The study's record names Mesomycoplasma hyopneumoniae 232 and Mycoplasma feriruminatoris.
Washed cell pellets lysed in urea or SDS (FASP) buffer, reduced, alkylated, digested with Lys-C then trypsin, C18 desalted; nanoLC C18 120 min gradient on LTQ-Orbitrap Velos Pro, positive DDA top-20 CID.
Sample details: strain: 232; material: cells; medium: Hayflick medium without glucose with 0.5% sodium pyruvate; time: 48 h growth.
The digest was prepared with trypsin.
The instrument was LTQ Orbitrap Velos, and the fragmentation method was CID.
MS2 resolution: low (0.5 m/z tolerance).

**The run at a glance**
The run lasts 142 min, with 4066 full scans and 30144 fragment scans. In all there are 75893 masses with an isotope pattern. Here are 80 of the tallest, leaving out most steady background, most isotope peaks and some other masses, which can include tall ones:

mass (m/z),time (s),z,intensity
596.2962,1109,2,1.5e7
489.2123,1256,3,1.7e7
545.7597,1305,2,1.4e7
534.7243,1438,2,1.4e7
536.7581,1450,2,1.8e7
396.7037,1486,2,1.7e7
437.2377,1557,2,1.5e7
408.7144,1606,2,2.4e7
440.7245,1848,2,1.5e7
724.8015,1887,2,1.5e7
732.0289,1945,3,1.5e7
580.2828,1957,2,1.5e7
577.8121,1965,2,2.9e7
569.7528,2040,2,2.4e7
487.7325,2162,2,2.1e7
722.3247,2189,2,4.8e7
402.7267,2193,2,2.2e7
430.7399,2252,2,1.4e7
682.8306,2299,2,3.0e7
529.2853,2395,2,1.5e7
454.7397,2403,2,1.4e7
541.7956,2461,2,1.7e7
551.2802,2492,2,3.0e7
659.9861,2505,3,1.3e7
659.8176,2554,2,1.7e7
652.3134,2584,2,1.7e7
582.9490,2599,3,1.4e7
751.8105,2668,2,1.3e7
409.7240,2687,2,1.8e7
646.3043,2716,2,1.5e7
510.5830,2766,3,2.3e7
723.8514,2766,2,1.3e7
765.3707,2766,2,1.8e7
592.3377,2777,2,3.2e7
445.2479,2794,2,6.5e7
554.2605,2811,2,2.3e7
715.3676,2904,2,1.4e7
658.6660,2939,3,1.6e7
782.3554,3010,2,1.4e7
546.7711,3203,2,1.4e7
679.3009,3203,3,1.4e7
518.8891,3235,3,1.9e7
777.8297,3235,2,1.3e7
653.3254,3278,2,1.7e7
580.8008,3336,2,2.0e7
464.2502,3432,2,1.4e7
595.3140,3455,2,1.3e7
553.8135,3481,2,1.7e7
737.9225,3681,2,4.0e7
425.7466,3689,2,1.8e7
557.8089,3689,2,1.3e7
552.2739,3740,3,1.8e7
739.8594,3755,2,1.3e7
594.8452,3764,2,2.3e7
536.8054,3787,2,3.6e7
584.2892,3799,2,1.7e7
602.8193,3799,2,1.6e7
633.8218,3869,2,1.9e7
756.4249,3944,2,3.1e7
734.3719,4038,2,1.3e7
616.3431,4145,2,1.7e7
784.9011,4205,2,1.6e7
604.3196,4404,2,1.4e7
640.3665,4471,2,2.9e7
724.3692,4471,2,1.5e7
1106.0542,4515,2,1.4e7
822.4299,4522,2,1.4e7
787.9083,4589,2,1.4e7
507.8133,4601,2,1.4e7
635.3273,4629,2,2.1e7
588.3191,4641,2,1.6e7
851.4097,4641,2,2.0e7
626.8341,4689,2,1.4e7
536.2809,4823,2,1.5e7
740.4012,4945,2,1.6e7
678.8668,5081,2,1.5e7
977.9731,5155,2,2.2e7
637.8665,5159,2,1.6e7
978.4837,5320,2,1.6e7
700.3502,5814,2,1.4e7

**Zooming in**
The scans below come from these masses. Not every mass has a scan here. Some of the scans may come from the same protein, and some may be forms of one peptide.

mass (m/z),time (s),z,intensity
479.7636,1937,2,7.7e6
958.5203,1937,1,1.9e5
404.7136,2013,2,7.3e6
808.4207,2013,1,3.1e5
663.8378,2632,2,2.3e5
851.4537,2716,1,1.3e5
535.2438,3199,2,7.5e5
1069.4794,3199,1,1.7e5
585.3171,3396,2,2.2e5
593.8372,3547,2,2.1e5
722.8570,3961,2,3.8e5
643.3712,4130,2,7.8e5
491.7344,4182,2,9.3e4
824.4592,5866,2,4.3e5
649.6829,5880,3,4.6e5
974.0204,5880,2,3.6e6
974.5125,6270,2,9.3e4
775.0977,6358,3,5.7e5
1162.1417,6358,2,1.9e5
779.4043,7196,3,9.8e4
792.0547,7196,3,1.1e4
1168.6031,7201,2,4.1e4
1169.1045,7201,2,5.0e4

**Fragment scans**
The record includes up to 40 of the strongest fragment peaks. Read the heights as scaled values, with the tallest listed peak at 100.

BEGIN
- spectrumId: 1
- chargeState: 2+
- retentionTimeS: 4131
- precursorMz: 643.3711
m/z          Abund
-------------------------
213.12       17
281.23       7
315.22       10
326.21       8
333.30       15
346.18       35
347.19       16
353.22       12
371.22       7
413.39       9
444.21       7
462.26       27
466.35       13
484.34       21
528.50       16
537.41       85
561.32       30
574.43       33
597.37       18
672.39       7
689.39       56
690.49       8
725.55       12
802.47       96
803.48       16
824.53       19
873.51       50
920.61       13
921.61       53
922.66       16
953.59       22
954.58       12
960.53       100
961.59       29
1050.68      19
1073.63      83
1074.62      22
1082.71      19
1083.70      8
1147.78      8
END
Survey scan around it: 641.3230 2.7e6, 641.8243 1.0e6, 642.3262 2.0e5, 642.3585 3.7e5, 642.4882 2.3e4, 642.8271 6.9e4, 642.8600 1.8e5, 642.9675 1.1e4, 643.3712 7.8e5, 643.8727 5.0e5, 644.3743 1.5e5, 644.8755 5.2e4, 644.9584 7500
Rank 1: VLISALQVEEGK
Probability: 0.99
Ions assigned:
213.12,b2
315.22,y3-H2O
326.21,b3
333.30,y3
413.39,b4
444.21,y4-H2O
462.26,y4
466.35,b5-H2O
484.34,b5
528.50,y10-H2O 2+
537.41,y10 2+
561.32,y5
597.37,b6
672.39,y6-NH3
689.39,y6
690.49,y6 M+1
725.55,b7
802.47,y7
803.48,y7 M+1
824.53,b8
873.51,y8
953.59,b9
954.58,b9 M+1
960.53,y9
961.59,y9 M+1
1073.63,y10
1074.62,y10 M+1
1082.71,b10
1083.70,b10 M+1

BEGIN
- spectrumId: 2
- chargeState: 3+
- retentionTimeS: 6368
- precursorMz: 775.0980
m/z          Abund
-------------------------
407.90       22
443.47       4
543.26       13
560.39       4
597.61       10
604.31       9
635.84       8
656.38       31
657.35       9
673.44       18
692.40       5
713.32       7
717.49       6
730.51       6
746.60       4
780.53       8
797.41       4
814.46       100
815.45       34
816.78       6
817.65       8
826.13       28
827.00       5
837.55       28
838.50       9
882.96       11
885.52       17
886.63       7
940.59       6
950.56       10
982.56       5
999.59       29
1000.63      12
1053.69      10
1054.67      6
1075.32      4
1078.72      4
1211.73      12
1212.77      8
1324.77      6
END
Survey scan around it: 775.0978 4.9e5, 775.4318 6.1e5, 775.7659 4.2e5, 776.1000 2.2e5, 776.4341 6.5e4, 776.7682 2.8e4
Rank 1: LGNFGAIGPIITGINAPINDLSR
Probability: 0.99
Ions assigned:
407.90,y7 2+
443.47,y8 2+
543.26,b6-NH3
560.39,b6
597.61,b13-H2O 2+
604.31,y5
635.84,y12 2+
656.38,b7-NH3
657.35,b7-NH3 M+1
673.44,b7
692.40,y13 2+
713.32,b8-NH3
717.49,y6
730.51,b8
746.60,b16-H2O 2+
814.46,y7
815.45,y7 M+1
826.13,y16 2+
882.96,y17 2+
885.52,y8
886.63,y8 M+1
940.59,b10
982.56,y9-NH3
999.59,y9
1000.63,y9 M+1
1053.69,b11
1054.67,b11 M+1
1075.32,b22 2+
1211.73,b13
1212.77,b13 M+1
1324.77,b14

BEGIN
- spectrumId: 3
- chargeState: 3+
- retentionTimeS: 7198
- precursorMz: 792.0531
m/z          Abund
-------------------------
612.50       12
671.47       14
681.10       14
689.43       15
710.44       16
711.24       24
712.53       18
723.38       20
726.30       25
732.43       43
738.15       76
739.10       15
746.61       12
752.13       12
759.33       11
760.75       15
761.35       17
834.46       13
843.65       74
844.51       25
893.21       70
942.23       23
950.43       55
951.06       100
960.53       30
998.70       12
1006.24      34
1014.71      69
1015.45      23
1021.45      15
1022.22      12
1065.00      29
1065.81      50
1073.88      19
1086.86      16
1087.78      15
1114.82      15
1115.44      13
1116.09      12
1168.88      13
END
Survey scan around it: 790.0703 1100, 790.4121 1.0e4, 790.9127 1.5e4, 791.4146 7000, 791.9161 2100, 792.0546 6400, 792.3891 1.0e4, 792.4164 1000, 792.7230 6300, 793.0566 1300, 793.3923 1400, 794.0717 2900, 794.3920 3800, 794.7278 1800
Rank 1: no confident match

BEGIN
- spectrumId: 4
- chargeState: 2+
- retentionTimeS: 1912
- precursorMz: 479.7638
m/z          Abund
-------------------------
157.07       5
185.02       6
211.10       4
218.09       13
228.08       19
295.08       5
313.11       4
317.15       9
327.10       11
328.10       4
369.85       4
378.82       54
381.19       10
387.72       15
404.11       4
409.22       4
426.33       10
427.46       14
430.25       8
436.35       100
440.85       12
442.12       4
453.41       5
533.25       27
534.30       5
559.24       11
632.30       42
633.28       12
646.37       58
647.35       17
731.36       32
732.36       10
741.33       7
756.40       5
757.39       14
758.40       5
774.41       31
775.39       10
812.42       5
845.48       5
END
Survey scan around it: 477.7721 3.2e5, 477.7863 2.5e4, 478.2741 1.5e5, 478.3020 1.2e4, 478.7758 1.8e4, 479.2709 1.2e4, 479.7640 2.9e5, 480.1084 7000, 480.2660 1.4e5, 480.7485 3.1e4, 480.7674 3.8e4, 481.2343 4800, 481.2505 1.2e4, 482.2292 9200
Rank 1: SPQSELVAK
Probability: 0.99
Ions assigned:
157.07,a2
185.02,b2
218.09,y2
295.08,b3-H2O
313.11,b3
317.15,y3
378.82,y7-H2O 2+
387.72,y7 2+
430.25,y4
436.35,y8 2+
559.24,y5
646.37,y6
647.35,y6 M+1
741.33,b7
756.40,y7-H2O
757.39,y7-NH3
758.40,y7-NH3 M+1
774.41,y7
775.39,y7 M+1
812.42,b8

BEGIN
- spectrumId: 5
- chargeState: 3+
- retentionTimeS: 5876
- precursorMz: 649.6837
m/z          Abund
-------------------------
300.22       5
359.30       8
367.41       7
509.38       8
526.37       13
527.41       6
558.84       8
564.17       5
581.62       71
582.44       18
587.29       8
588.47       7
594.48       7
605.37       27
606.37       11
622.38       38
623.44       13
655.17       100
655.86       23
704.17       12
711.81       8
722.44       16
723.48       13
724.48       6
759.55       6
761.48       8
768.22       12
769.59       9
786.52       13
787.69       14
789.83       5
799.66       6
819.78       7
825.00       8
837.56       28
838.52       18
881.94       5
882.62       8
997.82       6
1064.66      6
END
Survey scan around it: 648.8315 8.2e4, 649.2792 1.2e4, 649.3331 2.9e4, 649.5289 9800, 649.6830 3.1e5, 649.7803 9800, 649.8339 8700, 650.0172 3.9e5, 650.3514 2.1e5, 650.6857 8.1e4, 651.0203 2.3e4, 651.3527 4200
Rank 1: NANILIFPNLDAGNIGYK
Probability: 0.99
Ions assigned:
300.22,b3
367.41,y3
509.38,b5-NH3
526.37,b5
581.62,y11 2+
594.48,y5
622.38,b6-NH3
623.44,b6-NH3 M+1
655.17,y12 2+
711.81,y13 2+
722.44,y7
768.22,y14 2+
769.59,b7-NH3
786.52,b7
819.78,b16 2+
837.56,y8
838.52,y8 M+1
1064.66,y10

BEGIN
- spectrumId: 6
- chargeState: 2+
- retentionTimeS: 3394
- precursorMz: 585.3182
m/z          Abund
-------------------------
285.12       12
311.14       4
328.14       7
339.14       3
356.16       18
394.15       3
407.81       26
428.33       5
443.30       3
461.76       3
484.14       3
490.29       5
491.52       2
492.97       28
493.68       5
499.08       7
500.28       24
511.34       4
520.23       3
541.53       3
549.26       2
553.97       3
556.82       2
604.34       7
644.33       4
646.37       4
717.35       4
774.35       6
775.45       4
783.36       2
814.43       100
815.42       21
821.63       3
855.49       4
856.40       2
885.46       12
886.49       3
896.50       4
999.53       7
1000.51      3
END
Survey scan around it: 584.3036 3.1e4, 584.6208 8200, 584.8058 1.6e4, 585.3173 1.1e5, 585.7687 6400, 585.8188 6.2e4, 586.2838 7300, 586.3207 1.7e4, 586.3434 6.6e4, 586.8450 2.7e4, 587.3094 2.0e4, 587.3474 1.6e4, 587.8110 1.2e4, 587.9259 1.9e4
Relative to scan 2, this peptide measures about 1153.65 Da lighter. The peaks in common include that scan's y5, y6, y7, y7 2+, y8, y8 2+ and y9.
Rank 1: GINAPINDLSR
Probability: 0.99
Ions assigned:
285.12,b3
328.14,a4
339.14,b4-NH3
356.16,b4
407.81,y7 2+
443.30,y8 2+
490.29,y4
500.28,y9 2+
549.26,b6-NH3
556.82,y10 2+
604.34,y5
717.35,y6
814.43,y7
815.42,y7 M+1
885.46,y8
886.49,y8 M+1
999.53,y9
1000.51,y9 M+1

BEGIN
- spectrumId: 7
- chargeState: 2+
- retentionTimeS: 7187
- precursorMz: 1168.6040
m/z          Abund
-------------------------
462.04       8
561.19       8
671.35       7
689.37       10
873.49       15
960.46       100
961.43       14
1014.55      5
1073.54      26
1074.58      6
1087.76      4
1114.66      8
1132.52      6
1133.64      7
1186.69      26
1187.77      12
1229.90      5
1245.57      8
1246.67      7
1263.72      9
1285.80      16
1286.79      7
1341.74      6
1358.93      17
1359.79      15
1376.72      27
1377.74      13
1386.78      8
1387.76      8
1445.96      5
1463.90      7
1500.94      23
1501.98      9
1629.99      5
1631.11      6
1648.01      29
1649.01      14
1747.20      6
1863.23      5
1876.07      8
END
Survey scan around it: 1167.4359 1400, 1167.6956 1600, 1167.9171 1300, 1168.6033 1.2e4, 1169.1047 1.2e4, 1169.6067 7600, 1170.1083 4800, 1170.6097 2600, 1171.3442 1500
Against scan 1, the neutral mass is about 1050.47 Da heavier. The peaks in common include that scan's y4, y5, y8, y9 and y10. Moved by the same mass: scan 1's b2 to 1263.72 (b12 here), b3 to 1376.72 (b13 here), b4 to 1463.90 (b14 here).
Rank 1: GSTTQDVFNTVLISALQVEEGK
Probability: 0.99
Ions assigned:
462.04,y4
561.19,y5
689.37,y6 or b7
873.49,y8
960.46,y9
961.43,y9 M+1
1073.54,y10
1074.58,y10 M+1
1087.76,y20-H2O 2+
1132.52,b11-H2O
1133.64,b11-NH3
1186.69,y11
1187.77,y11 M+1
1245.57,b12-H2O
1263.72,b12
1285.80,y12
1286.79,y12 M+1
1376.72,b13
1377.74,b13 M+1
1386.78,y13
1387.76,y13 M+1
1445.96,b14-H2O
1463.90,b14
1500.94,y14
1501.98,y14 M+1
1648.01,y15 or b16
1747.20,y16

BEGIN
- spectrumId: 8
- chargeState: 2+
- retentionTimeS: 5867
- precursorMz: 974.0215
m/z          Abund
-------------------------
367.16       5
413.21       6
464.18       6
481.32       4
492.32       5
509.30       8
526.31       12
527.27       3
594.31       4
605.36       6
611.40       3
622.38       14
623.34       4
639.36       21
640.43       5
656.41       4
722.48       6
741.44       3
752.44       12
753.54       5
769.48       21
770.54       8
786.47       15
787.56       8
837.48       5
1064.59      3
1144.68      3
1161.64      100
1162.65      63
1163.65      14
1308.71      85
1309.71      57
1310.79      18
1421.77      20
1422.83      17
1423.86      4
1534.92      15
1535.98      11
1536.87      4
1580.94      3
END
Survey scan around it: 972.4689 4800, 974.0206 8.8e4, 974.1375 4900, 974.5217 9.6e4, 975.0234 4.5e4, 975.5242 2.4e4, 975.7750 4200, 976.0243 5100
The same neutral mass as scan 5, at another charge and at about the same time. Recurring here: that scan's b5, b7, y3, y5, y7, y8 and y10.
Rank 1: NANILIFPNLDAGNIGYK
Probability: 0.99
Ions assigned:
367.16,y3
413.21,b4
509.30,b5-NH3
526.31,b5
527.27,b5 M+1
594.31,y5
611.40,a6
622.38,b6-NH3
623.34,b6-NH3 M+1
639.36,b6
640.43,b6 M+1
722.48,y7
769.48,b7-NH3
770.54,b7-NH3 M+1
786.47,b7
787.56,b7 M+1
837.48,y8
1064.59,y10
1144.68,y11-NH3
1161.64,y11
1162.65,y11 M+1
1308.71,y12
1309.71,y12 M+1
1421.77,y13
1422.83,y13 M+1
1534.92,y14
1535.98,y14 M+1
1580.94,b15

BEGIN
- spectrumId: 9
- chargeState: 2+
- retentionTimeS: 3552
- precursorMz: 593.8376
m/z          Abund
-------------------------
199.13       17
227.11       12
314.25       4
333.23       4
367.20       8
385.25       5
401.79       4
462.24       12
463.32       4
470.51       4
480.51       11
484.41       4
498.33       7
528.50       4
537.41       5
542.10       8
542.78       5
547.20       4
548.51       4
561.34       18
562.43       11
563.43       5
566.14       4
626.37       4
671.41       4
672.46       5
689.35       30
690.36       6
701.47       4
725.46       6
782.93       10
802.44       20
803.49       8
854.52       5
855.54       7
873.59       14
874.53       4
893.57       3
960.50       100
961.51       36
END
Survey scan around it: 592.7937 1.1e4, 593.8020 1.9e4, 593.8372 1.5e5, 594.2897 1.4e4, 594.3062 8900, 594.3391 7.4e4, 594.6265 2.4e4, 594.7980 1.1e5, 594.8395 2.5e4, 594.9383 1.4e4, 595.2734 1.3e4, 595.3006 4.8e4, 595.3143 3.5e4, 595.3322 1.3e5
Relative to scan 1, the neutral mass is about 99.07 Da lighter. Recurring here: scan 1's y3, y4, y5, y6, y7, y8, y9 and y10 2+. Shifted by that mass: scan 1's b3 to 227.11 (b2 here), b4 to 314.25 (b3 here), b5 to 385.25 (b4 here), b6 to 498.33 (b5 here), b7 to 626.37 (b6 here).
Rank 1: LISALQVEEGK
Probability: 0.99
Ions assigned:
199.13,a2
227.11,b2
314.25,b3
333.23,y3
367.20,b4-H2O
385.25,b4
401.79,y7 2+
462.24,y4
463.32,y4 M+1
498.33,b5
537.41,y10 2+
561.34,y5
626.37,b6
671.41,y6-H2O
689.35,y6
690.36,y6 M+1
725.46,b7
802.44,y7
803.49,y7 M+1
854.52,b8
855.54,y8-H2O
873.59,y8
874.53,y8 M+1
960.50,y9
961.51,y9 M+1

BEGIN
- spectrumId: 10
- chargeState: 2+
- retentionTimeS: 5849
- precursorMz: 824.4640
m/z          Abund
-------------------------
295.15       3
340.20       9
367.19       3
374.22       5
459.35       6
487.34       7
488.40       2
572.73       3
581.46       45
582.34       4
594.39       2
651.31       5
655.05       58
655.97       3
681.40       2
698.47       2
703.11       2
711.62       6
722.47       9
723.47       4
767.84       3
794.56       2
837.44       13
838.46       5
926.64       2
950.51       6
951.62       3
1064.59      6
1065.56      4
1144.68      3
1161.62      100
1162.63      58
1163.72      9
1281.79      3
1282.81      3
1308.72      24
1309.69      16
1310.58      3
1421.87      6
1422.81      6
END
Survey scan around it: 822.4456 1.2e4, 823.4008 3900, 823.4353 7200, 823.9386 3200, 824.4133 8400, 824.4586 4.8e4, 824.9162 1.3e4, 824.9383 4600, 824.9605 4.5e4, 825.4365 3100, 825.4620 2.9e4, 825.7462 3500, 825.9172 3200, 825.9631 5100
Compared with scan 8, this peptide measures about 299.11 Da lighter. Recurring here: that scan's y3, y5, y7, y8, y10, y11, y12 and y13. Shifted by that mass: scan 8's b6 to 340.20 (b3 here), b7 to 487.34 (b4 here), b15 to 1281.79 (b12 here).
Rank 1: ILIFPNLDAGNIGYK
Probability: 0.90
Ions assigned:
340.20,b3
367.19,y3
459.35,a4
487.34,b4
488.40,b4 M+1
581.46,y11 2+
594.39,y5
651.31,y6
655.05,y12 2+
681.40,b6-NH3
698.47,b6
711.62,y13 2+
722.47,y7
723.47,y7 M+1
794.56,b7-NH3
837.44,y8
838.46,y8 M+1
926.64,b8
950.51,y9
951.62,y9 M+1
1064.59,y10
1065.56,y10 M+1
1144.68,y11-NH3
1161.62,y11
1162.63,y11 M+1
1281.79,b12
1282.81,b12 M+1
1308.72,y12
1309.69,y12 M+1
1421.87,y13
1422.81,y13 M+1

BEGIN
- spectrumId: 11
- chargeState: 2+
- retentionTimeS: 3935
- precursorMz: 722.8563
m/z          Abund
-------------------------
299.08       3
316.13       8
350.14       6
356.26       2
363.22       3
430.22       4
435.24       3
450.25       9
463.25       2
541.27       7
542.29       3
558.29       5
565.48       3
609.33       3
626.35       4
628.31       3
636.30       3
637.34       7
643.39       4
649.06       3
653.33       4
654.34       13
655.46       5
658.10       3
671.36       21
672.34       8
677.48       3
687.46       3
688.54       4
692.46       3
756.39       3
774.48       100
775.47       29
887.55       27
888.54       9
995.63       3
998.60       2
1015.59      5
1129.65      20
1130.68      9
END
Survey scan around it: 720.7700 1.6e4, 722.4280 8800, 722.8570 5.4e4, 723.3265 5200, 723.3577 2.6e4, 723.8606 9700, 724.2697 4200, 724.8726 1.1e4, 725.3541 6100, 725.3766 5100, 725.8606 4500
Rank 1: WENQLPNLSTDK
Probability: 0.99
Ions assigned:
316.13,b2
363.22,y3
430.22,b3
450.25,y4
541.27,b4-NH3
542.29,b4-NH3 M+1
558.29,b4
565.48,y10 2+
643.39,a5
653.33,b5-H2O
654.34,b5-NH3
655.46,b5-NH3 M+1
671.36,b5
672.34,b5 M+1
677.48,y6
756.39,y7-H2O
774.48,y7
775.47,y7 M+1
887.55,y8
888.54,y8 M+1
995.63,b8
998.60,y9-NH3
1015.59,y9
1129.65,y10
1130.68,y10 M+1

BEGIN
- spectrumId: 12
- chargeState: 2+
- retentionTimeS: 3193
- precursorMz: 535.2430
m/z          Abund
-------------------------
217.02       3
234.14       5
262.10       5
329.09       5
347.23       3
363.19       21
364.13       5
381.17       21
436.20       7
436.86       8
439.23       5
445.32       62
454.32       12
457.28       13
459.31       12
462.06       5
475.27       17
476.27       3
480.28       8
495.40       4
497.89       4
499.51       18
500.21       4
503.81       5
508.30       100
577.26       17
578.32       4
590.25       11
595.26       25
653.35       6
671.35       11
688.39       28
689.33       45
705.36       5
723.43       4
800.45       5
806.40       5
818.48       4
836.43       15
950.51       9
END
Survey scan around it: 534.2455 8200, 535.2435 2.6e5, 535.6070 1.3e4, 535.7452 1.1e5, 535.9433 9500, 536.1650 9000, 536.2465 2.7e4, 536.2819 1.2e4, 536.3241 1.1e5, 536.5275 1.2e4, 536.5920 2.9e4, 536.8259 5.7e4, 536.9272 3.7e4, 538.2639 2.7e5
Rank 1: GSTTQDVFNT
Probability: 0.99
Ions assigned:
217.02,y2-NH3
234.14,y2
329.09,b4-H2O
347.23,b4
363.19,y3-H2O
381.17,y3
457.28,b5-H2O
475.27,b5
476.27,b5 M+1
480.28,y4
577.26,y5-H2O
590.25,b6
595.26,y5
671.35,b7-H2O
689.33,b7
705.36,y6-H2O
723.43,y6
806.40,y7-H2O
818.48,b8-H2O
836.43,b8
950.51,b9

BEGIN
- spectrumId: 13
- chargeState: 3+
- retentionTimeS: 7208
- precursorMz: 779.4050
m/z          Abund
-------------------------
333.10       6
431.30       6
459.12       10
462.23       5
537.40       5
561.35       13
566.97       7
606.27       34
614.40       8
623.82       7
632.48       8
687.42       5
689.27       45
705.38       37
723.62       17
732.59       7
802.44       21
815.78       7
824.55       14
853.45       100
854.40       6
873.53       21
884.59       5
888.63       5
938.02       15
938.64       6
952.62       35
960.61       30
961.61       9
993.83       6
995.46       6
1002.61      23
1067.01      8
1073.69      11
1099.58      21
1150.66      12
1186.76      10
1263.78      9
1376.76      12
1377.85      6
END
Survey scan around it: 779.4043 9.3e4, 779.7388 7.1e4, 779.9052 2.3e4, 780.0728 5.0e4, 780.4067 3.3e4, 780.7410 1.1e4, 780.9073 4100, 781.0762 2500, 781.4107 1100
The same neutral mass as scan 7, in a different charge state and at about the same time. Recurring here: scan 7's b12, b13, y4, y5, y8, y9, y10 and y11.
Rank 1: GSTTQDVFNTVLISALQVEEGK
Probability: 0.90
Ions assigned:
333.10,y3
462.23,y4
537.40,y10 2+
561.35,y5
566.97,b11-H2O 2+
632.48,b12 2+
723.62,b14-H2O 2+
732.59,b14 2+
802.44,y7
824.55,y15 2+ or b16 2+
873.53,y8
888.63,b17 2+
938.02,b18 2+
960.61,y9
961.61,y9 M+1
995.46,y18 2+
1002.61,b19 2+
1067.01,b20 2+
1073.69,y10
1150.66,b11
1186.76,y11
1263.78,b12
1376.76,b13
1377.85,b13 M+1

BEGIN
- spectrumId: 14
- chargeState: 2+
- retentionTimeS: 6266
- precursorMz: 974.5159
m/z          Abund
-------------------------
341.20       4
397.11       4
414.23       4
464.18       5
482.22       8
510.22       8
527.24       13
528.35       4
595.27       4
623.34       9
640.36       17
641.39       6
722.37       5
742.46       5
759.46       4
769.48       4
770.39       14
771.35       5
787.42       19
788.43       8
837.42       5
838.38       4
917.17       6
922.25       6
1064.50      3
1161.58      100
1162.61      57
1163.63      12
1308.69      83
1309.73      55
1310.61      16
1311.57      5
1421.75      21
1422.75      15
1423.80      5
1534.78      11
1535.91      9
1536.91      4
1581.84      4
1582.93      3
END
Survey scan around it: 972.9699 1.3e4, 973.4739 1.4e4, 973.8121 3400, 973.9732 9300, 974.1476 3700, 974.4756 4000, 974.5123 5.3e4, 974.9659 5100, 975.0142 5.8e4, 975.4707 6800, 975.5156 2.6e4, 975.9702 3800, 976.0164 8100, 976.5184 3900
Compared with scan 5, the neutral mass is about 0.99 Da heavier. Recurring here: that scan's y7, y8 and y10.
Rank 1: NAN[+0.9840]ILIFPNLDAGNIGYK
Probability: 0.75
Runners-up: N[+0.9840]ANILIFPNLDAGNIGYK [0.20]
Ions assigned for the first candidate:
397.11,b4-NH3
414.23,b4
510.22,b5-NH3
527.24,b5
528.35,b5 M+1
623.34,b6-NH3
640.36,b6
641.39,b6 M+1
722.37,y7
759.46,a7
769.48,b7-H2O
770.39,b7-NH3
771.35,b7-NH3 M+1
787.42,b7
788.43,b7 M+1
837.42,y8
1064.50,y10
1161.58,y11
1162.61,y11 M+1
1308.69,y12
1309.73,y12 M+1
1421.75,y13
1422.75,y13 M+1
1534.78,y14
1535.91,y14 M+1
1581.84,b15
1582.93,b15 M+1

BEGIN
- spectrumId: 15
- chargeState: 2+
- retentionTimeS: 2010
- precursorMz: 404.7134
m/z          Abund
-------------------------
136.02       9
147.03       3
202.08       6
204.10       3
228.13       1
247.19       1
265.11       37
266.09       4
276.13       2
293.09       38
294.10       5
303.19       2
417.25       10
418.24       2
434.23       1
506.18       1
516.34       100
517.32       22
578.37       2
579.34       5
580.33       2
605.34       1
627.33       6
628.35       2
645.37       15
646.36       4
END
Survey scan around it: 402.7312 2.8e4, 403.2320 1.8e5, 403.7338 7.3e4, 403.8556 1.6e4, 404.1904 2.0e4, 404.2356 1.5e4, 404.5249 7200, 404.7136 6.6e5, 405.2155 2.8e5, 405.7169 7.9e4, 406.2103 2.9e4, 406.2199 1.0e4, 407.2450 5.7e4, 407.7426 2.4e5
Rank 1: YEVNVGK
Probability: 0.99
Ions assigned:
147.03,y1
204.10,y2
265.11,a2
293.09,b2
303.19,y3
417.25,y4
418.24,y4 M+1
506.18,b4
516.34,y5
517.32,y5 M+1
627.33,y6-H2O
645.37,y6
646.36,y6 M+1

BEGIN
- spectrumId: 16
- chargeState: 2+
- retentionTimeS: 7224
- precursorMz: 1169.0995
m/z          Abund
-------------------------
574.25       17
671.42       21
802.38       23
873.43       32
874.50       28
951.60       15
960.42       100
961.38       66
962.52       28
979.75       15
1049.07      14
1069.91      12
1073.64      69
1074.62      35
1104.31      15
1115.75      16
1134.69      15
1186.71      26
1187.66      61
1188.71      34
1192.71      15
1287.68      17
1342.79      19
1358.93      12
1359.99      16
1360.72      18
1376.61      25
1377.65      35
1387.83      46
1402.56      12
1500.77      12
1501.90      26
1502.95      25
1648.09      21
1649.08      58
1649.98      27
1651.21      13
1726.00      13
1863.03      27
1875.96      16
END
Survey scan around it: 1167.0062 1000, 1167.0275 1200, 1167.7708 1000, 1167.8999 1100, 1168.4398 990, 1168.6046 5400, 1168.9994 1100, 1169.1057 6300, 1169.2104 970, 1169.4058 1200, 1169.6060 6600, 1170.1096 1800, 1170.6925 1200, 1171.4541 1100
Compared with scan 7, the neutral mass is about 0.99 Da heavier. Shared peaks include scan 7's y8, y9, y10 and y11.
Rank 1: GSTTQDVFN[+0.9840]TVLISALQVEEGK
Probability: 0.55
Runners-up: GSTTQDVFNTVLISALQ[+0.9840]VEEGK [0.15]
Ions assigned for the first candidate:
671.42,b7-H2O or y6-H2O
802.38,y7
873.43,y8
951.60,b9
960.42,y9
961.38,y9 M+1
1073.64,y10
1074.62,y10 M+1
1186.71,y11
1360.72,b13-NH3
1377.65,b13
1501.90,y14
1502.95,y14 M+1
1649.08,y15
1649.98,y15 M+1
1863.03,y17
1875.96,b18

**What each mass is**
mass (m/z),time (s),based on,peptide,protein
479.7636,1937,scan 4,SPQSELVAK,pta
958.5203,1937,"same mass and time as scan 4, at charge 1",SPQSELVAK,pta
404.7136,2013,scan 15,YEVNVGK,pta
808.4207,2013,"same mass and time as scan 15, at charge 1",YEVNVGK,pta
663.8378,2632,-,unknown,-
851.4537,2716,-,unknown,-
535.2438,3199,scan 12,GSTTQDVFNT,pta
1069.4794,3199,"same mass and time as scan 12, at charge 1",GSTTQDVFNT,pta
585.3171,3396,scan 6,GINAPINDLSR,pta
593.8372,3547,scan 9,LISALQVEEGK,pta
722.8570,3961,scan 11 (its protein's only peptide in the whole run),WENQLPNLSTDK,mhp013 (rests on one peptide)
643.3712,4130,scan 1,VLISALQVEEGK,pta
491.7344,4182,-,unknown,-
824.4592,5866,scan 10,ILIFPNLDAGNIGYK,pta
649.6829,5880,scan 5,NANILIFPNLDAGNIGYK,pta
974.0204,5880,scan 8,NANILIFPNLDAGNIGYK,pta
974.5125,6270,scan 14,NAN[+0.9840]ILIFPNLDAGNIGYK (site uncertain),pta
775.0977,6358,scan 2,LGNFGAIGPIITGINAPINDLSR,pta
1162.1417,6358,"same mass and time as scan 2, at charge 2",LGNFGAIGPIITGINAPINDLSR,pta
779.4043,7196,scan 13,GSTTQDVFNTVLISALQVEEGK,pta
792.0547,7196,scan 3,unknown,-
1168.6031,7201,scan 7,GSTTQDVFNTVLISALQVEEGK,pta
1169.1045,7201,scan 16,GSTTQDVFN[+0.9840]TVLISALQVEEGK (uncertain),"pta, if the peptide is right"

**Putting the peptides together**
- Scans 1, 2, 4, 5, 6, 7, 8, 9, 10, 12, 13, 14 and 15: 10 peptides of Phosphate acetyltransferase (pta, Q600E9, Mesomycoplasma hyopneumoniae). These scans cover residues 204-212, 244-268 and 273-317 of its 317 residues. Scan 16 may belong here too.